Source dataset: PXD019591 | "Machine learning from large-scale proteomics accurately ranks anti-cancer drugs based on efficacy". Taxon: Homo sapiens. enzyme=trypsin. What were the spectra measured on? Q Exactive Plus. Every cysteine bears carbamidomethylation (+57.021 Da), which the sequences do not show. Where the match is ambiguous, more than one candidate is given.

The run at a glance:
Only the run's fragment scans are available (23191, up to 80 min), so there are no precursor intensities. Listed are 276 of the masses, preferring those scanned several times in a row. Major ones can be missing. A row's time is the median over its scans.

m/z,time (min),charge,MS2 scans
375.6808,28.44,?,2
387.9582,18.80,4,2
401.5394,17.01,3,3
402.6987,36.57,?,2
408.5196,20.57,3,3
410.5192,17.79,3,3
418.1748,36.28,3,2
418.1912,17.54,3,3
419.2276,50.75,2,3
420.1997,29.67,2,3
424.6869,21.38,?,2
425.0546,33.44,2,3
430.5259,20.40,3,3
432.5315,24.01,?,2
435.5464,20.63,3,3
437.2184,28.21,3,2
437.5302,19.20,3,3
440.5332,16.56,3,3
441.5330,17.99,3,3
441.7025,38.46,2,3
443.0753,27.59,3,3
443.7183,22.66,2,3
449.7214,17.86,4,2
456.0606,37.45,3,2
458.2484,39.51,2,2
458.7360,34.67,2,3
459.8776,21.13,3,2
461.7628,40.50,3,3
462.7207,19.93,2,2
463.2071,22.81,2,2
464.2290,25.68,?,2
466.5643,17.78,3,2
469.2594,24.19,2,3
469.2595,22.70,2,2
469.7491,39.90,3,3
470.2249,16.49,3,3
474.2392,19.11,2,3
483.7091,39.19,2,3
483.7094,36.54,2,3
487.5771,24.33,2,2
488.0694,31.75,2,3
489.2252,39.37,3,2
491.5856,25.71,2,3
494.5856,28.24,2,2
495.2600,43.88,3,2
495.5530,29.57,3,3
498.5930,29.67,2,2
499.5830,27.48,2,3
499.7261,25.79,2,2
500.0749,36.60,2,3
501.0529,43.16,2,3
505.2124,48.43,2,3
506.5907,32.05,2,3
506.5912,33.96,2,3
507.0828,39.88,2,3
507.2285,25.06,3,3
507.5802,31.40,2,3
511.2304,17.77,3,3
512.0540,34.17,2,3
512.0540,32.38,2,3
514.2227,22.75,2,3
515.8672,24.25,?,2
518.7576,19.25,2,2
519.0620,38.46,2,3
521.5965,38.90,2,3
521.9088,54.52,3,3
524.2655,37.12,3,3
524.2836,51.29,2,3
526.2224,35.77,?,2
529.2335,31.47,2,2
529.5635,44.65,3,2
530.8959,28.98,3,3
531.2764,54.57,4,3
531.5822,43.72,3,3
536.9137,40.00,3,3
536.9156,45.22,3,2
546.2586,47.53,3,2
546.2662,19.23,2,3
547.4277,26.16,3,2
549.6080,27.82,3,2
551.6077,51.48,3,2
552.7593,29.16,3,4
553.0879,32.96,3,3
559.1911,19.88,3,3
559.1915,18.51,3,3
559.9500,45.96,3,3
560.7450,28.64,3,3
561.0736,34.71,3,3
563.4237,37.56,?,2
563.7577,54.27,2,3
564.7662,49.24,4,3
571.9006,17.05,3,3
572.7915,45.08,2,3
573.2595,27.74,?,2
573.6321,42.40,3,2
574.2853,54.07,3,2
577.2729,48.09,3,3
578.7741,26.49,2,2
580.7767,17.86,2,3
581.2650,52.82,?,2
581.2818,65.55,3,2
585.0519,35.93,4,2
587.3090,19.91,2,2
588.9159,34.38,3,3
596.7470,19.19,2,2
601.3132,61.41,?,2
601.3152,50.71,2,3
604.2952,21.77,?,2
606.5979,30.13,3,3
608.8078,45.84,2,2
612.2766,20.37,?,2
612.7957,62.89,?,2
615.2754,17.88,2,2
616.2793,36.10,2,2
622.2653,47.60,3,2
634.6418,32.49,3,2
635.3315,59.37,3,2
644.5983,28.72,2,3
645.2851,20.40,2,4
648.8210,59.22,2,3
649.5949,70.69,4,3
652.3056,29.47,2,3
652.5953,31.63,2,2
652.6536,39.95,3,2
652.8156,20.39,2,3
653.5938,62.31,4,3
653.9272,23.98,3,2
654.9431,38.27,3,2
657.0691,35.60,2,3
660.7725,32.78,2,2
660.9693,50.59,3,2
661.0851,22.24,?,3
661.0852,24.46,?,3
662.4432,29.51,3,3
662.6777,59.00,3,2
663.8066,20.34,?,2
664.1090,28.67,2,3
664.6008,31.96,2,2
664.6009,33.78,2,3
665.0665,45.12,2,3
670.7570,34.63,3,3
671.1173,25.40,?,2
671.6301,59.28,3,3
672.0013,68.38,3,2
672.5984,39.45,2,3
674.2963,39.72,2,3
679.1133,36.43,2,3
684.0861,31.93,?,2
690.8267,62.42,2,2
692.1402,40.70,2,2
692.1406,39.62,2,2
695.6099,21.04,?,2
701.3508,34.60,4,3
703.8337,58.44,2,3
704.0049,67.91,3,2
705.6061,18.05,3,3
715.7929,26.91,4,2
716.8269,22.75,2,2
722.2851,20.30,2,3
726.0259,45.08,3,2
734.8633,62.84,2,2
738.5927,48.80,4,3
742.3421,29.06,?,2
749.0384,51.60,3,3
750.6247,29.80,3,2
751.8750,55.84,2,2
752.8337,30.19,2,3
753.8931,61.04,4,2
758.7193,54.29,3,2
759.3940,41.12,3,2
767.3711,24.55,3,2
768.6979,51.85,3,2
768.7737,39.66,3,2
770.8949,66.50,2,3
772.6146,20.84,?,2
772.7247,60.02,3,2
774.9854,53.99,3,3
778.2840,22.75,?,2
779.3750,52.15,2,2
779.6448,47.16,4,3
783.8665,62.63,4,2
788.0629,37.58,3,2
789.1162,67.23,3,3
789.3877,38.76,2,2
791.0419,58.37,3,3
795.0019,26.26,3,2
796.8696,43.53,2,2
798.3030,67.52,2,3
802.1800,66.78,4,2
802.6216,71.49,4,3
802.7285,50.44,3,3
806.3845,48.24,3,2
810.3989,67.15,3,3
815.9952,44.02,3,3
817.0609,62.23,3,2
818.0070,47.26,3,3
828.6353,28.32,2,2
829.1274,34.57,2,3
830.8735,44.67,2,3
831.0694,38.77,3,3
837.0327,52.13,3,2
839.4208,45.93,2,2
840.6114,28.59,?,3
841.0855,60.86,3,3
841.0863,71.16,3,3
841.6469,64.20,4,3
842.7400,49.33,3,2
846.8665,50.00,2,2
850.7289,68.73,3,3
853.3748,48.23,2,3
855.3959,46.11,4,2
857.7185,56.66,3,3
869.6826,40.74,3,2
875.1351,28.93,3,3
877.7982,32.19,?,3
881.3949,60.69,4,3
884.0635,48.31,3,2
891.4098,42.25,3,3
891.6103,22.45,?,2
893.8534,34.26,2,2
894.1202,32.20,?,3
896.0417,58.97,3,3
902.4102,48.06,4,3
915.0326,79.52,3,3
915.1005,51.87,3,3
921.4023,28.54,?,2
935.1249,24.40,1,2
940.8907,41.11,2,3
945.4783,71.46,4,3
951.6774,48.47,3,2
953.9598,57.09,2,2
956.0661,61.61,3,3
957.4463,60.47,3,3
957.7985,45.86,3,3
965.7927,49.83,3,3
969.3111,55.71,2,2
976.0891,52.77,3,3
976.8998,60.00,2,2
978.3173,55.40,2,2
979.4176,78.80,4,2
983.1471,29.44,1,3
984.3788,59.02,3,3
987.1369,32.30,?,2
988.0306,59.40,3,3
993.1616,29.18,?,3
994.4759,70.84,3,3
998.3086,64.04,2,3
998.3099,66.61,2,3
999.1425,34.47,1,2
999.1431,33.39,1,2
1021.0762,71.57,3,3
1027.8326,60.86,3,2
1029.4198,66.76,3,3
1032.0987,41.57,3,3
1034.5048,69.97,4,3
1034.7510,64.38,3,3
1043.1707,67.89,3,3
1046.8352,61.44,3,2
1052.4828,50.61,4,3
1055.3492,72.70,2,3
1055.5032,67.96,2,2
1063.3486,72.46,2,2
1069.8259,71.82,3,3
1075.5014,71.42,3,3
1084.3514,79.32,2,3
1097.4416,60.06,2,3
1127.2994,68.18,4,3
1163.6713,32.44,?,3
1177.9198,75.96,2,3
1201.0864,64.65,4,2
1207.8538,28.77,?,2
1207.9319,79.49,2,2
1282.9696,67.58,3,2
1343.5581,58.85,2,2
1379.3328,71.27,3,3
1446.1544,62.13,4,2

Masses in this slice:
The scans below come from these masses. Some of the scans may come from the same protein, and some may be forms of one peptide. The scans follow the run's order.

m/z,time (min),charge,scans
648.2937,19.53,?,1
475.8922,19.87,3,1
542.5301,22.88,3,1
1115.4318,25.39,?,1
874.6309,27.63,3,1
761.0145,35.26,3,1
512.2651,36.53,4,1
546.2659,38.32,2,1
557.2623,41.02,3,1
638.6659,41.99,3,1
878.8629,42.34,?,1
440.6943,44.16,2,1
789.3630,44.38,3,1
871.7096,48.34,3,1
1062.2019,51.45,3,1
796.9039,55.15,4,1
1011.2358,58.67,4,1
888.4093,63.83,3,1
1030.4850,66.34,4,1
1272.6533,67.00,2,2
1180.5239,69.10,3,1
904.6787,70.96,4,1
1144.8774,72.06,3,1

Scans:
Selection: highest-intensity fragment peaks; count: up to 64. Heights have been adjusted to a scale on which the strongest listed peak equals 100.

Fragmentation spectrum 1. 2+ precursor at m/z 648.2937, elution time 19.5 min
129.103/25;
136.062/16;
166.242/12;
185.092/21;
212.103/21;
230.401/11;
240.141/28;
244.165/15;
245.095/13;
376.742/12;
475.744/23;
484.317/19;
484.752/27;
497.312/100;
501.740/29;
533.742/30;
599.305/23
Peaks accounted for:
  497.312 y_4
  533.742 y_9++
  501.740 y_9-CH4SO++
  484.752 y_9-H3PO4++
  129.103 y_1-H2O
  599.305 p-H3PO4++
  212.103 b_2-H2O
  244.165 y_2
  245.095 internal PM(ox)
Candidate peptides:
#1 QTPM(ox)ASS(ph)PRPK (confidence 85%)
#2 QTPM(ox)AS(ph)SPRPK (confidence 5%)
From: Heterochromatin protein 1-binding protein 3 (HP1BP3, Q5SSJ5)

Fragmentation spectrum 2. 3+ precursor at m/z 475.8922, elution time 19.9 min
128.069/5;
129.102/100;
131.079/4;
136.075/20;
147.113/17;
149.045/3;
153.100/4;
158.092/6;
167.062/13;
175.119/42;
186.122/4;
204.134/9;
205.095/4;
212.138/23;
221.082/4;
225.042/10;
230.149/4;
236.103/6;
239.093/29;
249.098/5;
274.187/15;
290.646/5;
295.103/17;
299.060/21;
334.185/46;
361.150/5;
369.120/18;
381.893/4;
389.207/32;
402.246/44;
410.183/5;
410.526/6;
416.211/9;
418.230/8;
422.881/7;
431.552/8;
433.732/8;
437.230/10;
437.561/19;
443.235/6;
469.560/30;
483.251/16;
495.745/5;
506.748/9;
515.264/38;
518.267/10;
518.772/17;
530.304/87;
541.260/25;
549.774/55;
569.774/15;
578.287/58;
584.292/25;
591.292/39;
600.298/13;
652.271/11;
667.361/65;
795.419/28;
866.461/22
Peaks accounted for:
  530.304 y_4
  667.361 y_5
  549.774 y_9-H3PO4++
  334.185 y_5++
  402.246 y_3
  175.119 y_1
  515.264 y_8++
  795.419 y_6
  212.138 b_2-H2O
  866.461 y_7
  136.075 Y immonium
  274.187 y_2
  600.298 y_10-H3PO4++
  506.748 y_8-NH3++
  433.732 y_7++
  443.235 p-H3PO4+++
  158.092 y_1-NH3
  230.149 b_2
Candidate peptides:
#1 KTS(ph)YAQHQQVR (confidence 98%)
From: Small ribosomal subunit protein eS1 (RPS3A, P61247)

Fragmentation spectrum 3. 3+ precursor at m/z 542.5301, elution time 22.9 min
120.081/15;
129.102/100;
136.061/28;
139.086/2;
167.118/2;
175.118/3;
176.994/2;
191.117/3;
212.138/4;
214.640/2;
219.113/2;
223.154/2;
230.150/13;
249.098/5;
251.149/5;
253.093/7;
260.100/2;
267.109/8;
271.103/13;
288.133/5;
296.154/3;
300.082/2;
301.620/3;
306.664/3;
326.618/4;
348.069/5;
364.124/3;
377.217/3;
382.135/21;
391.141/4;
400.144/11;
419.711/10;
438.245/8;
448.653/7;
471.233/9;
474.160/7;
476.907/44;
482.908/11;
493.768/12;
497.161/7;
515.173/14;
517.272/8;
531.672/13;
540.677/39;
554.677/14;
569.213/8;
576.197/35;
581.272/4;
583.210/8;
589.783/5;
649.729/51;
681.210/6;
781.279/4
Peaks accounted for:
  649.729 y_11-H3PO4++
  540.677 y_9-H3PO4++
  576.197 y_10-H3PO4++
  382.135 y_3-H2O
  120.081 F immonium
  515.173 y_4
  271.103 y_2
  230.150 b_2
  400.144 y_3
  517.272 b_5-H3PO4
  267.109 internal EH
  253.093 y_2-H2O
  497.161 y_4-H2O
  448.653 y_7++
  249.098 internal EH-H2O
  781.279 y_6
  212.138 b_2-H2O
  391.141 y_6++
  326.618 y_5++
  377.217 b_3
  191.117 internal FA-CO
  219.113 internal FA
Candidate peptides:
#1 TKFAS(ph)DDEHDEHD (confidence 99%)
From: Lupus La protein (SSB, P05455)

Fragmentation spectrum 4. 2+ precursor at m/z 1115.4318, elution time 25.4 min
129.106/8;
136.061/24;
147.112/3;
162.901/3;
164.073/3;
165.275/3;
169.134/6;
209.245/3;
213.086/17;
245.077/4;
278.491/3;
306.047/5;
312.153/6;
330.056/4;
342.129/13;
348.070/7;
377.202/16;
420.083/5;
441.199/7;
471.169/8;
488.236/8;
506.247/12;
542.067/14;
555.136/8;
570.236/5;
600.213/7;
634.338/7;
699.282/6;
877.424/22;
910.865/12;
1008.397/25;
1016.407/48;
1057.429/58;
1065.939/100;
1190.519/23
Peaks accounted for:
  1190.519 y_10-H3PO4
  877.424 y_7
  377.202 y_3
  342.129 internal PDE
  506.247 y_4
  910.865 y_15-H3PO4++
  471.169 internal PDEE
  488.236 y_4-H2O
  600.213 internal PDEEE
  634.338 y_5
  441.199 b_4
  699.282 b_6
  169.134 a_2
  312.153 b_3
  570.236 b_5
  147.112 y_1
Candidate peptides:
#1 VPDEEENEES(ph)DNEKETEK (confidence 99%)
From: DNA topoisomerase 2-alpha (TOP2A, P11388)

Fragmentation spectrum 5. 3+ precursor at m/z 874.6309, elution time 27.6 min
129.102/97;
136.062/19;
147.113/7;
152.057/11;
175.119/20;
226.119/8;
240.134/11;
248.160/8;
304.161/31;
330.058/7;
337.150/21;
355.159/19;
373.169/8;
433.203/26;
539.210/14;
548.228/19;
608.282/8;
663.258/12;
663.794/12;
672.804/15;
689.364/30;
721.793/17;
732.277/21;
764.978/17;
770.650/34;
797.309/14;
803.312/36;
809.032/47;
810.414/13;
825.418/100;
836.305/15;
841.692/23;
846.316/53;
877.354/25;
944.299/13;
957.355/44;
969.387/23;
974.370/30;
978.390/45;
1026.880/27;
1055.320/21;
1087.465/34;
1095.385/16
Peaks accounted for:
  846.316 y_7-H3PO4
  1087.465 y_9-H3PO4
  304.161 y_2
  974.370 y_8-H3PO4
  433.203 y_3
  1055.320 y_8-NH3
  732.277 y_6-H3PO4
  175.119 y_1
  548.228 y_4
  355.159 b_3-H2O
  721.793 y_11++
  672.804 y_11-H3PO4++
  944.299 y_7
  663.258 y_5
  608.282 y_10-H3PO4++
  373.169 b_3
Candidate peptides:
#1 EDKS(ph)DQS(ph)DDEKIQNS(ph)DDEER (confidence 90%)
From: RNA polymerase-associated protein LEO1 (LEO1, Q8WVC0)

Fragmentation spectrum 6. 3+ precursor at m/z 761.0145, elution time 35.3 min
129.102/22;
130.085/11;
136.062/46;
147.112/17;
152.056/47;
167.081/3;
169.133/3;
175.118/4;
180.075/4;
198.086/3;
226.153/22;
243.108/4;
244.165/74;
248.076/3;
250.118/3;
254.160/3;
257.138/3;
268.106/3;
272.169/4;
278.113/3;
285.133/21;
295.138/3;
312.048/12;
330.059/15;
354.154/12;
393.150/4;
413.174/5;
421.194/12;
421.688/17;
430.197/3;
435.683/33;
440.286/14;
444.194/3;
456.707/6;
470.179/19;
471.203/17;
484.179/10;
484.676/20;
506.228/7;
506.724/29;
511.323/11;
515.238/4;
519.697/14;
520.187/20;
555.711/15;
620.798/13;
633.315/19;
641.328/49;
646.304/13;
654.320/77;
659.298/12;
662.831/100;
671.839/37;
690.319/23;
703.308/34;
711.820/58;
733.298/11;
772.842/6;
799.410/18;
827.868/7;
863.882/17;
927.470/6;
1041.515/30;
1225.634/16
Peaks accounted for:
  244.165 y_2
  1041.515 y_9
  129.102 y_1-H2O
  226.153 y_2-H2O
  484.676 b_8-NH3++
  520.187 b_9-NH3++
  799.410 y_7
  147.112 y_1
  1225.634 y_11
  555.711 b_10-NH3++
  440.286 y_4
  519.697 b_9-H2O++
  130.085 y_1-NH3
  511.323 y_5
  733.298 b_13-NH3++
  484.179 b_8-H2O++
  927.470 y_8
  772.842 b_14-H3PO4++
  515.238 b_10-H3PO4++
  444.194 b_8-H3PO4++
  295.138 b_3-H3PO4
  198.086 b_2-H3PO4
Candidate peptides:
#1 QS(ph)PFHGNHAAINQCQAPVPK (confidence 99%)
From: Protein FAM117B (FAM117B, Q6P1L5)

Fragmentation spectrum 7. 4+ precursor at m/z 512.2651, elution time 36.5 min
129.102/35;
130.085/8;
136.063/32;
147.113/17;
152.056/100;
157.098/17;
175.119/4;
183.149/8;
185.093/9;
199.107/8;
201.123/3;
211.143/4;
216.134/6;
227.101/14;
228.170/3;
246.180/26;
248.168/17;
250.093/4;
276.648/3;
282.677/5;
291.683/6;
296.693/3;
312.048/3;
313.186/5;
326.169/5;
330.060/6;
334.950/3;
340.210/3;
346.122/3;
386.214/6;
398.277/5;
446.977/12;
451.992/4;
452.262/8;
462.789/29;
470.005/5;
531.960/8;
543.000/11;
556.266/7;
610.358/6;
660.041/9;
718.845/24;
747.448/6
Peaks accounted for:
  129.102 y_1-H2O
  246.180 y_2
  718.845 y_12++
  157.098 a_2
  147.113 y_1
  185.093 b_2
  130.085 y_1-NH3
  556.266 y_9++
  610.358 b_6
  326.169 internal PEV
  313.186 internal PSK
  228.170 y_2-H2O
  346.122 internal TDE
Candidate peptides:
#1 SPSKPLPEVTDEYKNDVK (confidence 90%)
From: Lupus La protein (SSB, P05455)

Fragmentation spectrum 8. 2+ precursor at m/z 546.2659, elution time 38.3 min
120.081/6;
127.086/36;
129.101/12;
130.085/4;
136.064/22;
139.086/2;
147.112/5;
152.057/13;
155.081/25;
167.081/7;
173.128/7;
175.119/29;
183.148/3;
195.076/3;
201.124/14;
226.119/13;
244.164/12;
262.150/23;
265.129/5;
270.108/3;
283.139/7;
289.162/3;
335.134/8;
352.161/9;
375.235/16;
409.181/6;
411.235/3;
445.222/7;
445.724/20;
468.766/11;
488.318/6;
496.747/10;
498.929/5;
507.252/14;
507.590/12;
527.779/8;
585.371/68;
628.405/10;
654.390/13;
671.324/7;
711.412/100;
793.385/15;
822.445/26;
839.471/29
Peaks accounted for:
  711.412 y_7-H3PO4
  585.371 y_5
  127.086 a_2
  839.471 y_8-H3PO4
  175.119 y_1
  155.081 b_2
  262.150 y_2
  375.235 y_3
  201.124 internal LS
  654.390 y_6-H3PO4
  226.119 internal PQ
  468.766 y_9-H3PO4++
  173.128 internal LS-CO
  283.139 b_3
  488.318 y_4
  409.181 b_5-H3PO4
  265.129 b_3-H2O
Candidate peptides:
#1 GPQGS(ph)PLLSR (confidence 99%)
From: Centrosomal protein of 192 kDa (CEP192, Q8TEP8)

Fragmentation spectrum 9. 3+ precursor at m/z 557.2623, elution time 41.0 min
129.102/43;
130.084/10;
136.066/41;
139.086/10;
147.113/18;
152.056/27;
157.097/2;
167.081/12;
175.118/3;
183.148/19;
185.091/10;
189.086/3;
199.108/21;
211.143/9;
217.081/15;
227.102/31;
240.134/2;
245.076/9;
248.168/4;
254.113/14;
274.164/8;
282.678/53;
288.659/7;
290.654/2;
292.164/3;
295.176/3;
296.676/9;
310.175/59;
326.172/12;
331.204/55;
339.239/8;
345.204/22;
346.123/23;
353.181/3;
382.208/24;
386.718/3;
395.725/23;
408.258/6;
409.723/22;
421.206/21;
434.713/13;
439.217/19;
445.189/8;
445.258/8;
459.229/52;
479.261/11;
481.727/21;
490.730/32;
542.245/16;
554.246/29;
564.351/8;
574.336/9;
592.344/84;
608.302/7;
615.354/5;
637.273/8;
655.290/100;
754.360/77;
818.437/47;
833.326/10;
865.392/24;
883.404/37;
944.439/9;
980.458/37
Peaks accounted for:
  655.290 y_5
  592.344 b_6-H3PO4
  754.360 y_6
  310.175 y_2
  818.437 b_8-H3PO4
  129.102 y_1-H2O
  883.404 y_7
  980.458 y_8
  490.730 y_8++
  227.102 internal PE
  554.246 y_4
  382.208 b_4-H3PO4
  865.392 y_7-H2O
  346.123 internal TDE
  345.204 b_7-H3PO4++
  409.723 b_8-H3PO4++
  481.727 y_8-H2O++
  421.206 y_3-H2O
  199.108 internal PE-CO
  439.217 y_3
  183.148 internal PL-CO
  147.113 y_1
  542.245 internal PEVTD
  217.081 internal TD
  254.113 b_3-H3PO4
  326.172 internal PEV
  167.081 b_2-H3PO4
  479.261 b_5-H3PO4
  185.091 internal PS
  130.084 y_1-NH3
  211.143 internal PL
  245.076 internal DE
  296.676 b_6-H3PO4++
  339.239 internal KPL
  445.189 internal EVTD
  292.164 y_2-H2O
  189.086 internal TD-CO
  157.097 internal PS-CO
  240.134 b_5-H3PO4++
Candidate peptides:
#1 S(ph)PSKPLPEVTDEYK (confidence 80%)
#2 SPS(ph)KPLPEVTDEYK (confidence 15%)
From: Lupus La protein (SSB, P05455)

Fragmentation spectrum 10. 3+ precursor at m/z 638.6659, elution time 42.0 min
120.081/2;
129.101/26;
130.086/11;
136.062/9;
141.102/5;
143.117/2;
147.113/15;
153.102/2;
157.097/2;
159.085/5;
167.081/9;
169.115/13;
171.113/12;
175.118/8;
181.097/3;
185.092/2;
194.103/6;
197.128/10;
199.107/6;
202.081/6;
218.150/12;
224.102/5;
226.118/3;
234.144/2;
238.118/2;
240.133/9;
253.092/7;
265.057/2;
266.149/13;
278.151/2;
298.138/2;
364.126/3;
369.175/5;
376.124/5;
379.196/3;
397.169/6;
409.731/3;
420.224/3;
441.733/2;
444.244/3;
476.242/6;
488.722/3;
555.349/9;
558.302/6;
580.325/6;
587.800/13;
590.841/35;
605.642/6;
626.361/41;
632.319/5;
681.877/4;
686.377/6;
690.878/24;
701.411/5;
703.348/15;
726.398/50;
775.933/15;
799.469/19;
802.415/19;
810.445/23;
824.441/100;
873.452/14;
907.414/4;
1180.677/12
Peaks accounted for:
  726.398 y_15++
  626.361 y_13++
  590.841 y_12++
  129.101 y_1-H2O
  690.878 y_14++
  810.445 y_17-H3PO4++
  775.933 y_16++
  147.113 y_1
  266.149 b_3-H3PO4
  1180.677 y_12
  218.150 y_2
  171.113 internal VA
  130.086 y_1-NH3
  197.128 b_2
  686.377 y_8
  605.642 y_18+++
  369.175 internal AEAP
  681.877 y_14-H2O++
  444.244 y_5-NH3
  364.126 b_3
  226.118 internal PQ
  265.057 internal PS(ph)
  298.138 internal EAP
  143.117 internal VA-CO
Candidate peptides:
#1 VPS(ph)VAEAPQLRPAGTAAAK (confidence 99%)
From: KN motif and ankyrin repeat domain-containing protein 2 (KANK2, Q63ZY3)

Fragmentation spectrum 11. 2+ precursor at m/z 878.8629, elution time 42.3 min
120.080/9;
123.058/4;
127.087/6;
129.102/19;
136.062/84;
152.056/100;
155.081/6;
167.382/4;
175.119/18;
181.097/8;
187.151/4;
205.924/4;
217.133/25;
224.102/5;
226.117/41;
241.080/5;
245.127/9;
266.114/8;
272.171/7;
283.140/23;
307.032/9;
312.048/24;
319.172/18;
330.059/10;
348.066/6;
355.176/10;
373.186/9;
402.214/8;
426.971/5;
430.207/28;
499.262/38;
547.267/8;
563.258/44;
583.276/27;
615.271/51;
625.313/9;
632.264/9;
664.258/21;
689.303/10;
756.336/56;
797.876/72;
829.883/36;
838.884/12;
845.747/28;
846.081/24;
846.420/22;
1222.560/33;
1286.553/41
Peaks accounted for:
  756.336 y_15-H3PO4++
  615.271 y_12-H3PO4++
  563.258 y_5
  1286.553 y_13-H3PO4
  499.262 y_5-CH4SO
  430.207 b_4
  217.133 a_2
  283.140 internal PQG
  664.258 y_12++
  319.172 y_3
  175.119 y_1
  355.176 b_3-H2O
  689.303 y_7-H3PO4
  120.080 F immonium
  245.127 b_2
  632.264 y_12-CH4SO++
  373.186 b_3
  402.214 a_4
Candidate peptides:
#1 FPQGPPSQMGS(ph)PM(ox)GSR (confidence 95%)
From: Paraspeckle component 1 (PSPC1, Q8WXF1)

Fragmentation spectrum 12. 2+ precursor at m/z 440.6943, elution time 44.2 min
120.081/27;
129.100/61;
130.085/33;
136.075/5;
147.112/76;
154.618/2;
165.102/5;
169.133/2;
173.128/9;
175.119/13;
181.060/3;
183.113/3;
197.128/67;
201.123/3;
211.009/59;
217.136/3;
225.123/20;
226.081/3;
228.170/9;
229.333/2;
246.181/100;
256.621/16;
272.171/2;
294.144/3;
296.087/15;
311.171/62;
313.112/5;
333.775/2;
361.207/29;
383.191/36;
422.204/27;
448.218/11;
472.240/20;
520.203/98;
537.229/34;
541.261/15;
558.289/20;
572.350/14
Peaks accounted for:
  246.181 y_2
  147.112 y_1
  197.128 a_2
  537.229 b_5-H3PO4
  130.085 y_1-NH3
  361.207 y_3
  422.204 b_4-H3PO4
  225.123 b_2
  558.289 y_5-H3PO4
  472.240 y_4-NH3
  228.170 y_2-H2O
  294.144 b_3-H3PO4
Candidate peptides:
#1 (pyro)-QIS(ph)QDVK (confidence 99%)
From: AMP deaminase 2 (AMPD2, Q01433)

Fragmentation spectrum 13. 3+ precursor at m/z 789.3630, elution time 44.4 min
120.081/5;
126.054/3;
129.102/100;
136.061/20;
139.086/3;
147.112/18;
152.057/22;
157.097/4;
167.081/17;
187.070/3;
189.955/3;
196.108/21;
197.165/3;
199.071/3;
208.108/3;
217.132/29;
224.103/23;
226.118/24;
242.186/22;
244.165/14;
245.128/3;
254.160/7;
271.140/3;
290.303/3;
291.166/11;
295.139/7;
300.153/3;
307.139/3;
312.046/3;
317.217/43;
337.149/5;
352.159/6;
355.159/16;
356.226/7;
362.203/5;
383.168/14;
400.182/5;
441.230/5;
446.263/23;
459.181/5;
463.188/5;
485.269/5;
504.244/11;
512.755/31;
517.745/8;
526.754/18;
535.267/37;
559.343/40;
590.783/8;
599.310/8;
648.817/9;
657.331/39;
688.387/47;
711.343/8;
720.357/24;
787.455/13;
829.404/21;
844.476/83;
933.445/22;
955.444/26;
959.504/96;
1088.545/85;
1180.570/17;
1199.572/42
Peaks accounted for:
  129.102 y_1-H2O
  959.504 y_9
  1088.545 y_10
  844.476 y_8
  688.387 y_6
  317.217 y_3
  1199.572 y_11-NH3
  559.343 y_5
  657.331 y_12++
  955.444 b_9-H3PO4
  226.118 internal PQ
  720.357 y_14-H3PO4++
  446.263 y_4
  242.186 b_2
  829.404 b_7
  526.754 b_10-H3PO4++
  147.112 y_1
  355.159 internal PQE
  787.455 y_7
  648.817 y_12-NH3++
  599.310 b_5
  590.783 b_11-H3PO4++
  356.226 b_3
  485.269 b_4
  459.181 internal NENT
  337.149 internal PQE-H2O
  157.097 internal GV
  187.070 internal EG
  300.153 internal LEG
Candidate peptides:
#1 IKNENTEGS(ph)PQEDGVELEGLK (confidence 99%)
From: DNA topoisomerase 2-alpha (TOP2A, P11388)

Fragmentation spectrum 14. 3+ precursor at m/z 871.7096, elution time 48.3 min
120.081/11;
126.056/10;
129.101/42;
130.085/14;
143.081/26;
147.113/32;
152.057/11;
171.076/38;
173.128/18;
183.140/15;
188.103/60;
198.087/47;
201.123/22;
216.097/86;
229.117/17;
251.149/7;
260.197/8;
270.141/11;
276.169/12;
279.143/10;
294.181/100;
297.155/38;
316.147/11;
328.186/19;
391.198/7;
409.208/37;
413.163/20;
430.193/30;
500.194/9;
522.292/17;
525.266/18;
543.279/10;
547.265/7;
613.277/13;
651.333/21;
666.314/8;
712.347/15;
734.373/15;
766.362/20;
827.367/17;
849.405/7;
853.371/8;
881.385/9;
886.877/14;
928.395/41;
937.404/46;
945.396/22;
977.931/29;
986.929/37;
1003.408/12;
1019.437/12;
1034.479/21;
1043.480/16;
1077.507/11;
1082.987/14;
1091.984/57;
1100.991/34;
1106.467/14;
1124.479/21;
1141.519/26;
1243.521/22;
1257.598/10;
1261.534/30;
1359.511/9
Peaks accounted for:
  294.181 y_2
  216.097 b_2
  188.103 a_2
  198.087 b_2-H2O
  937.404 y_16-H3PO4++
  129.101 y_1-H2O
  297.155 b_3-H2O
  986.929 y_17-H3PO4++
  409.208 y_3
  1100.991 y_19-H3PO4++
  147.113 y_1
  430.193 b_4
  1261.534 y_11-H3PO4
  1141.519 b_10
  201.123 internal TV
  651.333 y_5
  1124.479 y_10-H3PO4
  413.163 b_4-NH3
  766.362 y_6
  328.186 internal VDL
  173.128 internal TV-CO
  525.266 b_5-H2O
  229.117 internal DL
  522.292 y_4
  1043.480 y_18-H3PO4++
  886.877 y_15-H3PO4++
  130.085 y_1-NH3
  276.169 y_2-H2O
  120.081 F immonium
  543.279 b_5
  1359.511 y_11
  500.194 internal TTCH
  881.385 y_7
  251.149 internal HI
  391.198 y_3-H2O
Candidate peptides:
#1 NTVDLVTTCHIHSS(ph)SDDEIDFK (confidence 40%)
#2 NTVDLVTTCHIHS(ph)SSDDEIDFK (confidence 30%)
#3 NTVDLVTTCHIHSSS(ph)DDEIDFK (confidence 25%)
From: Serine/threonine-protein phosphatase 6 regulatory subunit 3 (PPP6R3, Q5H9R7)

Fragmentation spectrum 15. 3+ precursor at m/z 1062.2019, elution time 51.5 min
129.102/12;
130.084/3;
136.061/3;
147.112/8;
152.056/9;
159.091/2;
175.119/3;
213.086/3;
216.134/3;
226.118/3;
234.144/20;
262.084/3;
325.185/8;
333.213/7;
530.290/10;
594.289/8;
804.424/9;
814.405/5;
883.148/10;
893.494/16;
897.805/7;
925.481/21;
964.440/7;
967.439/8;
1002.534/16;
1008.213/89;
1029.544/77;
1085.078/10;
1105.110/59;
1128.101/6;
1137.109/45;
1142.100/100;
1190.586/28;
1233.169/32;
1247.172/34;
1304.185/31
Peaks accounted for:
  1142.100 b_21-H3PO4++
  1029.544 p-H3PO4+++
  1105.110 y_21-CH4SO++
  1137.109 y_21++
  1247.172 b_23-H3PO4++
  1304.185 b_24-H3PO4++
  925.481 y_17++
  234.144 y_2
  129.102 y_1-H2O
  530.290 y_5-CH4SO
  1085.078 b_20-H3PO4++
  804.424 y_7
  325.185 internal PQV
  594.289 y_5
  147.112 y_1
  333.213 y_3
  1128.101 y_21-H2O++
  814.405 b_7-H3PO4
  262.084 internal NM(ox)
  130.084 y_1-NH3
  216.134 y_2-H2O
  226.118 internal PQ
Candidate peptides:
#1 LFDQQLS(ph)PGLRPRPQVPGEANPINM(ox)VSK (confidence 90%)
From: Phosphatidylinositol 3,4,5-trisphosphate 5-phosphatase 1 (INPP5D, Q92835)

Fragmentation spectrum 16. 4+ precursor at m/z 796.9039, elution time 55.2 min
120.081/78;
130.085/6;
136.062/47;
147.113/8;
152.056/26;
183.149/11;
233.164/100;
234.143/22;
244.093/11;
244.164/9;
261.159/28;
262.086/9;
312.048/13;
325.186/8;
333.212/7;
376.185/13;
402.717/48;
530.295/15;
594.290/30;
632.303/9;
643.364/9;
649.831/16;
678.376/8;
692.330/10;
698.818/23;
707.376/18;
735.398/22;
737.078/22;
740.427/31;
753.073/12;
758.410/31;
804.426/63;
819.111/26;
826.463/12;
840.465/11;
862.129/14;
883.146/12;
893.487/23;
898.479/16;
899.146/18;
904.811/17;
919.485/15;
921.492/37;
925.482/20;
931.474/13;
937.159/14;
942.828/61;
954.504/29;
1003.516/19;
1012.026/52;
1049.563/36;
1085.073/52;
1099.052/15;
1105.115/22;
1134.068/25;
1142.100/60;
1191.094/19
Same neutral mass as scan 15, in a different charge state, but 4 min later. Recurring here: that scan's y_1, y_2, y_3, y_5, y_7 and y_17++.
Peaks accounted for:
  233.164 a_2
  120.081 F immonium
  804.426 y_7
  1142.100 b_21-H3PO4++
  1085.073 b_20-H3PO4++
  402.717 y_7++
  1049.563 b_19-H3PO4++
  740.427 y_7-CH4SO
  758.410 y_21+++
  594.290 y_5
  261.159 b_2
  1134.068 b_20++
  893.487 y_17-CH4SO++
  234.143 y_2
  925.482 y_17++
  1191.094 b_21++
  707.376 y_6
  530.295 y_5-CH4SO
  376.185 b_3
  244.093 internal DQ
  262.086 internal NM(ox)
  632.303 b_5
  325.186 internal PQV
  147.113 y_1
  333.212 y_3
  130.085 y_1-NH3
Candidate peptides:
#1 LFDQQLS(ph)PGLRPRPQVPGEANPINM(ox)VSK (confidence 99%)
From: Phosphatidylinositol 3,4,5-trisphosphate 5-phosphatase 1 (INPP5D, Q92835)

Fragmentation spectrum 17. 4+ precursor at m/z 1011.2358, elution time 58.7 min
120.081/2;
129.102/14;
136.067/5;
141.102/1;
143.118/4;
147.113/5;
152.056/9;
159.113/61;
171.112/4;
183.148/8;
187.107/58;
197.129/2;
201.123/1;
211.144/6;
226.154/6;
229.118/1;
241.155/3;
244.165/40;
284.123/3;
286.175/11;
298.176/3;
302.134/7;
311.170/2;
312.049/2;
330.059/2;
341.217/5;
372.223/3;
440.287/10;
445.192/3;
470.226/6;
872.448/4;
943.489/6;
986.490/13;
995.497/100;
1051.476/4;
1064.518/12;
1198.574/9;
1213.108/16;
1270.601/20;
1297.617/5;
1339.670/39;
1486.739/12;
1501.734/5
Peaks accounted for:
  995.497 y_18++
  159.113 a_2
  187.107 b_2
  244.165 y_2
  1339.670 y_12
  129.102 y_1-H2O
  986.490 y_18-H2O++
  1486.739 y_13
  286.175 b_3
  440.287 y_4
  183.148 internal PL-CO
  302.134 internal VSD
  470.226 b_5-H2O
  211.144 internal PL
  226.154 y_2-H2O
  147.113 y_1
  1501.734 b_15
  1297.617 b_13-H2O
  372.223 internal VKGS
  284.123 internal VSD-H2O
  445.192 internal SDLE
  298.176 internal PLS
  197.129 internal VP
  120.081 F immonium
  311.170 internal NPV
  229.118 internal DL
  201.123 internal LS
Candidate peptides:
#1 SVVSDLEADDVKGSVPLSSS(ph)PPATHFPDETEITNPVPK (confidence 55%)
#2 SVVSDLEADDVKGSVPLS(ph)SSPPATHFPDETEITNPVPK (confidence 20%)
#3 SVVSDLEADDVKGSVPLSS(ph)SPPATHFPDETEITNPVPK (confidence 10%)
#4 anything else (confidence 15%)
From: DNA topoisomerase 2-alpha (TOP2A, P11388)

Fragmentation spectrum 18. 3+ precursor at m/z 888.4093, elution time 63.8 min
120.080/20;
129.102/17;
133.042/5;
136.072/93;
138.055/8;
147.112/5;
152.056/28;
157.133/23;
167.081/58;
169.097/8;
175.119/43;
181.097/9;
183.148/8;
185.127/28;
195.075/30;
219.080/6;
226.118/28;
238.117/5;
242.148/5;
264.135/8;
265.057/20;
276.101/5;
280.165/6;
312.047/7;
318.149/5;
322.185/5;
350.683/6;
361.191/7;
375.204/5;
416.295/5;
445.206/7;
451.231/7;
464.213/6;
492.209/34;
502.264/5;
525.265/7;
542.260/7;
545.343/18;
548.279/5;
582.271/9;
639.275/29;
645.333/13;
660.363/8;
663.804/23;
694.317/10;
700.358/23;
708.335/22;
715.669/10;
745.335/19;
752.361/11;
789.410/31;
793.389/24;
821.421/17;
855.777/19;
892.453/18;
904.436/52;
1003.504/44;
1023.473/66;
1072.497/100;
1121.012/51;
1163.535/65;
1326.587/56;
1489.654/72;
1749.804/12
Peaks accounted for:
  1072.497 y_17++
  1489.654 y_11
  1163.535 y_9
  1326.587 y_10
  904.436 y_7
  1003.504 y_8
  175.119 y_1
  789.410 y_6
  185.127 b_2
  157.133 a_2
  663.804 y_10++
  265.057 internal PS(ph)
  120.080 F immonium
  745.335 y_11++
  545.343 y_4
  1749.804 y_13
  582.271 y_9++
  169.097 internal AP
  660.363 y_5
  542.260 internal PPAEF
  445.206 internal PAEF
  133.042 C(cam) immonium
  416.295 y_3
  502.264 y_8++
Candidate peptides:
#1 ALAPS(ph)PPAEFIYYCVDEDELKR (confidence 99%)
From: a variant or close relative of Methyl-CpG-binding domain protein 1 (MBD1, Q9UIS9)

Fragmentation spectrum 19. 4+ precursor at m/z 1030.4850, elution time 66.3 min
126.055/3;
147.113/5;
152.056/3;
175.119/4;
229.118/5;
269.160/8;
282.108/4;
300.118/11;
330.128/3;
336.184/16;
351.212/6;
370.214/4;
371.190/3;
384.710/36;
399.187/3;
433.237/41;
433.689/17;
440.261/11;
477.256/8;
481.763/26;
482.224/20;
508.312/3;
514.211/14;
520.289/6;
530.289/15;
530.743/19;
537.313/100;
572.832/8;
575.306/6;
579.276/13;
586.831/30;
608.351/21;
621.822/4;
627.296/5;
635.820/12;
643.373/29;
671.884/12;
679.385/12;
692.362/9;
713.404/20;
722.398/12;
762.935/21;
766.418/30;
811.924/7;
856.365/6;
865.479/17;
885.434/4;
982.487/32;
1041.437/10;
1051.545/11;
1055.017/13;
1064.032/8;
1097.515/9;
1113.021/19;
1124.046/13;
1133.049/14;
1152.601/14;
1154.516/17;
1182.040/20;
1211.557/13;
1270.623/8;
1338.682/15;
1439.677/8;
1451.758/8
Peaks accounted for:
  537.313 y_5
  433.237 b_9-H3PO4++
  384.710 b_8-H3PO4++
  586.831 b_12-H3PO4++
  766.418 y_8
  643.373 b_13-H3PO4++
  481.763 b_10-H3PO4++
  608.351 y_6
  482.224 b_9++
  1113.021 y_21++
  865.479 y_9
  336.184 b_7-H3PO4++
  1338.682 y_13
  1152.601 y_12
  579.276 b_11++
  679.385 y_7
  635.820 b_12++
  671.884 b_14-H3PO4++
  1051.545 y_11
  440.261 y_4
  692.362 b_13++
  1270.623 b_12
  269.160 y_5++
  477.256 b_5-H3PO4
  1451.758 y_14
  1064.032 y_21-H3PO4++
  811.924 b_16-H2O++
  351.212 internal PPR
  520.289 y_5-NH3
  229.118 internal EV
  175.119 y_1
Candidate peptides:
#1 GS(ph)PPRPPPPPPLLGTVSS(ph)PSSS(ph)PTHLWTGEVSAAPPPAR (confidence 50%)
#2 GS(ph)PPRPPPPPPLLGTVSS(ph)PSS(ph)SPTHLWTGEVSAAPPPAR (confidence 10%)
#3 GS(ph)PPRPPPPPPLLGTVSS(ph)PS(ph)SSPTHLWTGEVSAAPPPAR (confidence 10%)
#4 GS(ph)PPRPPPPPPLLGTVS(ph)SPSSS(ph)PTHLWTGEVSAAPPPAR (confidence 5%)
#5 anything else (confidence 25%)
From: Protein FAM117B (FAM117B, Q6P1L5), if the peptide is right

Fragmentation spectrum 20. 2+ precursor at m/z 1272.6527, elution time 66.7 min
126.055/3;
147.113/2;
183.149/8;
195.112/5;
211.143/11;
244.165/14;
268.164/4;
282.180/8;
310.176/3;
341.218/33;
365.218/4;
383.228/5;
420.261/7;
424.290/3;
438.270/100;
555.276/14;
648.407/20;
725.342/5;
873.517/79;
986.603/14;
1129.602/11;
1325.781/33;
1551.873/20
Peaks accounted for:
  438.270 y_4
  873.517 y_9
  1325.781 y_13
  341.218 y_3
  648.407 y_6
  1551.873 y_15
  244.165 y_2
  555.276 internal PLATGD
  986.603 y_10
  211.143 internal IP
  183.149 internal IP-CO
  282.180 internal PLA
  420.261 y_4-H2O
  195.112 internal PP
  383.228 internal PLAT
  268.164 b_3
  147.113 y_1
Candidate peptides:
#1 GIPLATGDTS(ph)PEPELLPGAPLPPPK (confidence 70%)
#2 GIPLAT(ph)GDTSPEPELLPGAPLPPPK (confidence 10%)
#3 GIPLATGDT(ph)SPEPELLPGAPLPPPK (confidence 10%)
From: Eukaryotic translation initiation factor 3 subunit G (EIF3G, O75821)

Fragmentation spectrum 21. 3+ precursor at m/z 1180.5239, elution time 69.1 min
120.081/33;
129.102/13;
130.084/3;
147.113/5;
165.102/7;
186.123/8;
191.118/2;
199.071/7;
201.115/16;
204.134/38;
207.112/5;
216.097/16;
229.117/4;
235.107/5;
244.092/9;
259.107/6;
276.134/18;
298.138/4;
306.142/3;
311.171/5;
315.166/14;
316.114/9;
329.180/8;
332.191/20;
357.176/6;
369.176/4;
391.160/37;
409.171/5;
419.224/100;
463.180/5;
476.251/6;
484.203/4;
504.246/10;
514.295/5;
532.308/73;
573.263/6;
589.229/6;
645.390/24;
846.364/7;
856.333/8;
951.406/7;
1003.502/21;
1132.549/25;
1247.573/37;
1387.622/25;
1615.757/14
Peaks accounted for:
  419.224 y_4
  532.308 y_5
  204.134 y_2
  1247.573 y_11
  391.160 b_3
  120.081 F immonium
  1132.549 y_10
  1387.622 y_13-H3PO4
  645.390 y_6
  1003.502 y_9
  332.191 y_3
  276.134 b_2
  216.097 internal SQ
  315.166 y_3-NH3
  129.102 y_1-H2O
  504.246 b_4
  244.092 internal QD
  316.114 internal AED
  329.180 internal ISQ
  186.123 y_2-H2O
  951.406 b_9
  846.364 b_8-H2O
  357.176 internal QDL
  259.107 b_2-NH3
  573.263 b_5-H2O
  476.251 a_4
  147.113 y_1
  311.171 internal ISQ-H2O
  235.107 internal SF
  514.295 y_5-H2O
  463.180 internal FAED
  207.112 internal SF-CO
  229.117 internal DL
  130.084 y_1-NH3
  306.142 internal SFA
Candidate peptides:
#1 FQDLSEGSSISQLSFAEDIS(ph)ADEDDQILSQGK (confidence 85%)
#2 anything else (confidence 15%)
From: Ribosomal RNA processing protein 1 homolog B (RRP1B, Q14684)

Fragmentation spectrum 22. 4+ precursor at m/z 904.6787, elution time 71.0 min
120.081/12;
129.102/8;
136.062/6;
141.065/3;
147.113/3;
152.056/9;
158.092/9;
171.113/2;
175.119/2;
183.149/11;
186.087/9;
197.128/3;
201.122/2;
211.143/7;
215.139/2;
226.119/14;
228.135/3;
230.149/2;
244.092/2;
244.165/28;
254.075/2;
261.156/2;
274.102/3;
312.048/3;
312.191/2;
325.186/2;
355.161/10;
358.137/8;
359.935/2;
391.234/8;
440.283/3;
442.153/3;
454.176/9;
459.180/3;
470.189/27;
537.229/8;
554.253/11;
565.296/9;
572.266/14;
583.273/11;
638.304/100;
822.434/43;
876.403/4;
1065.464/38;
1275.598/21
Peaks accounted for:
  638.304 y_11++
  822.434 y_8
  1065.464 y_9
  244.165 y_2
  470.189 internal PQED
  1275.598 y_11
  572.266 b_6
  226.119 internal PQ
  120.081 F immonium
  183.149 internal LP-CO
  583.273 internal PQEDL
  554.253 b_6-H2O
  355.161 internal PQE
  454.176 internal PLY(ph)
  158.092 a_2
  186.087 b_2
  565.296 y_5
  358.137 b_4
  129.102 y_1-H2O
  391.234 y_3
  211.143 internal LP
  459.180 b_5
  442.153 b_5-NH3
  147.113 y_1
  440.283 internal PLTK
  197.128 internal TL-H2O
  274.102 internal GDT
  312.191 internal TLP
  201.122 internal SL
  244.092 internal EN
  215.139 internal TL
  230.149 internal TK
  325.186 internal NPL
Candidate peptides:
#1 NAGDTLPQEDLPLTKPEMFENPLY(ph)GSLSSFPK (confidence 90%)
From: Phosphatidylinositol 3,4,5-trisphosphate 5-phosphatase 1 (INPP5D, Q92835)

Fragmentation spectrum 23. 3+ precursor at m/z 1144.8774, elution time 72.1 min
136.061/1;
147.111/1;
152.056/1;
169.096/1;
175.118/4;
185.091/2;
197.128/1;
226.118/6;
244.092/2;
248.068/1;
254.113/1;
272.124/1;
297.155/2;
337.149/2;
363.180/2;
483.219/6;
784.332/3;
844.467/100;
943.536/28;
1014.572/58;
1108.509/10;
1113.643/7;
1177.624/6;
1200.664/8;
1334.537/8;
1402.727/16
Peaks accounted for:
  844.467 y_8
  1014.572 y_10
  943.536 y_9
  1402.727 y_14
  1108.509 b_11-H3PO4
  1200.664 y_12
  1334.537 b_12
  1113.643 y_11
  483.219 internal PQAAD
  226.118 internal PQ
  175.118 y_1
  784.332 b_8-H3PO4
  363.180 y_3
  297.155 internal PQA
  185.091 internal PS
  169.096 internal PA
  248.068 b_2
  197.128 internal PV
Candidate peptides:
#1 SCS(ph)PSPVSPQVQPQAADTISDSVAVPASLLGMR (confidence 35%)
#2 SCSPS(ph)PVSPQVQPQAADTISDSVAVPASLLGMR (confidence 30%)
#3 SCSPSPVS(ph)PQVQPQAADTISDSVAVPASLLGMR (confidence 25%)
From: Anillin (ANLN, Q9NQW6)

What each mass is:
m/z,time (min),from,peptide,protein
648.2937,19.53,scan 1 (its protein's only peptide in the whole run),QTPM(ox)ASS(ph)PRPK (site uncertain),HP1BP3 (rests on one peptide)
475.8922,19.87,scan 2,KTS(ph)YAQHQQVR,RPS3A
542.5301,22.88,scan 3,TKFAS(ph)DDEHDEHD,SSB
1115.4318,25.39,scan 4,VPDEEENEES(ph)DNEKETEK,TOP2A
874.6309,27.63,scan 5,EDKS(ph)DQS(ph)DDEKIQNS(ph)DDEER,LEO1
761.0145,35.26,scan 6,QS(ph)PFHGNHAAINQCQAPVPK,FAM117B
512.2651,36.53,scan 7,SPSKPLPEVTDEYKNDVK,SSB
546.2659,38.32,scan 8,GPQGS(ph)PLLSR,CEP192
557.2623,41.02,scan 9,S(ph)PSKPLPEVTDEYK (site uncertain),SSB
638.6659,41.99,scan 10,VPS(ph)VAEAPQLRPAGTAAAK,KANK2
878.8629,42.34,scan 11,FPQGPPSQMGS(ph)PM(ox)GSR,PSPC1
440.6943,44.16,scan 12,(pyro)-QIS(ph)QDVK,AMPD2
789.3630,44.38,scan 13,IKNENTEGS(ph)PQEDGVELEGLK,TOP2A
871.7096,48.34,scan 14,NTVDLVTTCHIHSS(ph)SDDEIDFK (site uncertain),PPP6R3
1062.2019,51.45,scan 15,LFDQQLS(ph)PGLRPRPQVPGEANPINM(ox)VSK,INPP5D
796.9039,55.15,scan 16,LFDQQLS(ph)PGLRPRPQVPGEANPINM(ox)VSK,INPP5D
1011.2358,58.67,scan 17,SVVSDLEADDVKGSVPLSSS(ph)PPATHFPDETEITNPVPK (site uncertain),TOP2A
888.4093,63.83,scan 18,ALAPS(ph)PPAEFIYYCVDEDELKR,a variant or close relative of MBD1
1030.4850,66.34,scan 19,GS(ph)PPRPPPPPPLLGTVSS(ph)PSSS(ph)PTHLWTGEVSAAPPPAR (only a guess),"FAM117B, if the peptide is right"
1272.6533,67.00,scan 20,GIPLATGDTS(ph)PEPELLPGAPLPPPK (site uncertain),EIF3G
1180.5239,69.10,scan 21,FQDLSEGSSISQLSFAEDIS(ph)ADEDDQILSQGK,RRP1B
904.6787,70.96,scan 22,NAGDTLPQEDLPLTKPEMFENPLY(ph)GSLSSFPK,INPP5D
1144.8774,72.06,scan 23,SCS(ph)PSPVSPQVQPQAADTISDSVAVPASLLGMR (site uncertain),ANLN

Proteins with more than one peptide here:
- Scans 3, 7 and 9: 3 peptides of Lupus La protein (SSB, P05455). These scans cover residues 92-109 and 362-374 of its 408 residues.
- Scans 4, 13 and 17: 3 peptides of DNA topoisomerase 2-alpha (TOP2A, P11388). These scans cover residues 1097-1114, 1239-1259 and 1374-1411 of its 1531 residues.
- Scans 15, 16 and 22: 2 peptides of Phosphatidylinositol 3,4,5-trisphosphate 5-phosphatase 1 (INPP5D, Q92835). These scans cover residues 237-264 and 999-1030 of its 1189 residues.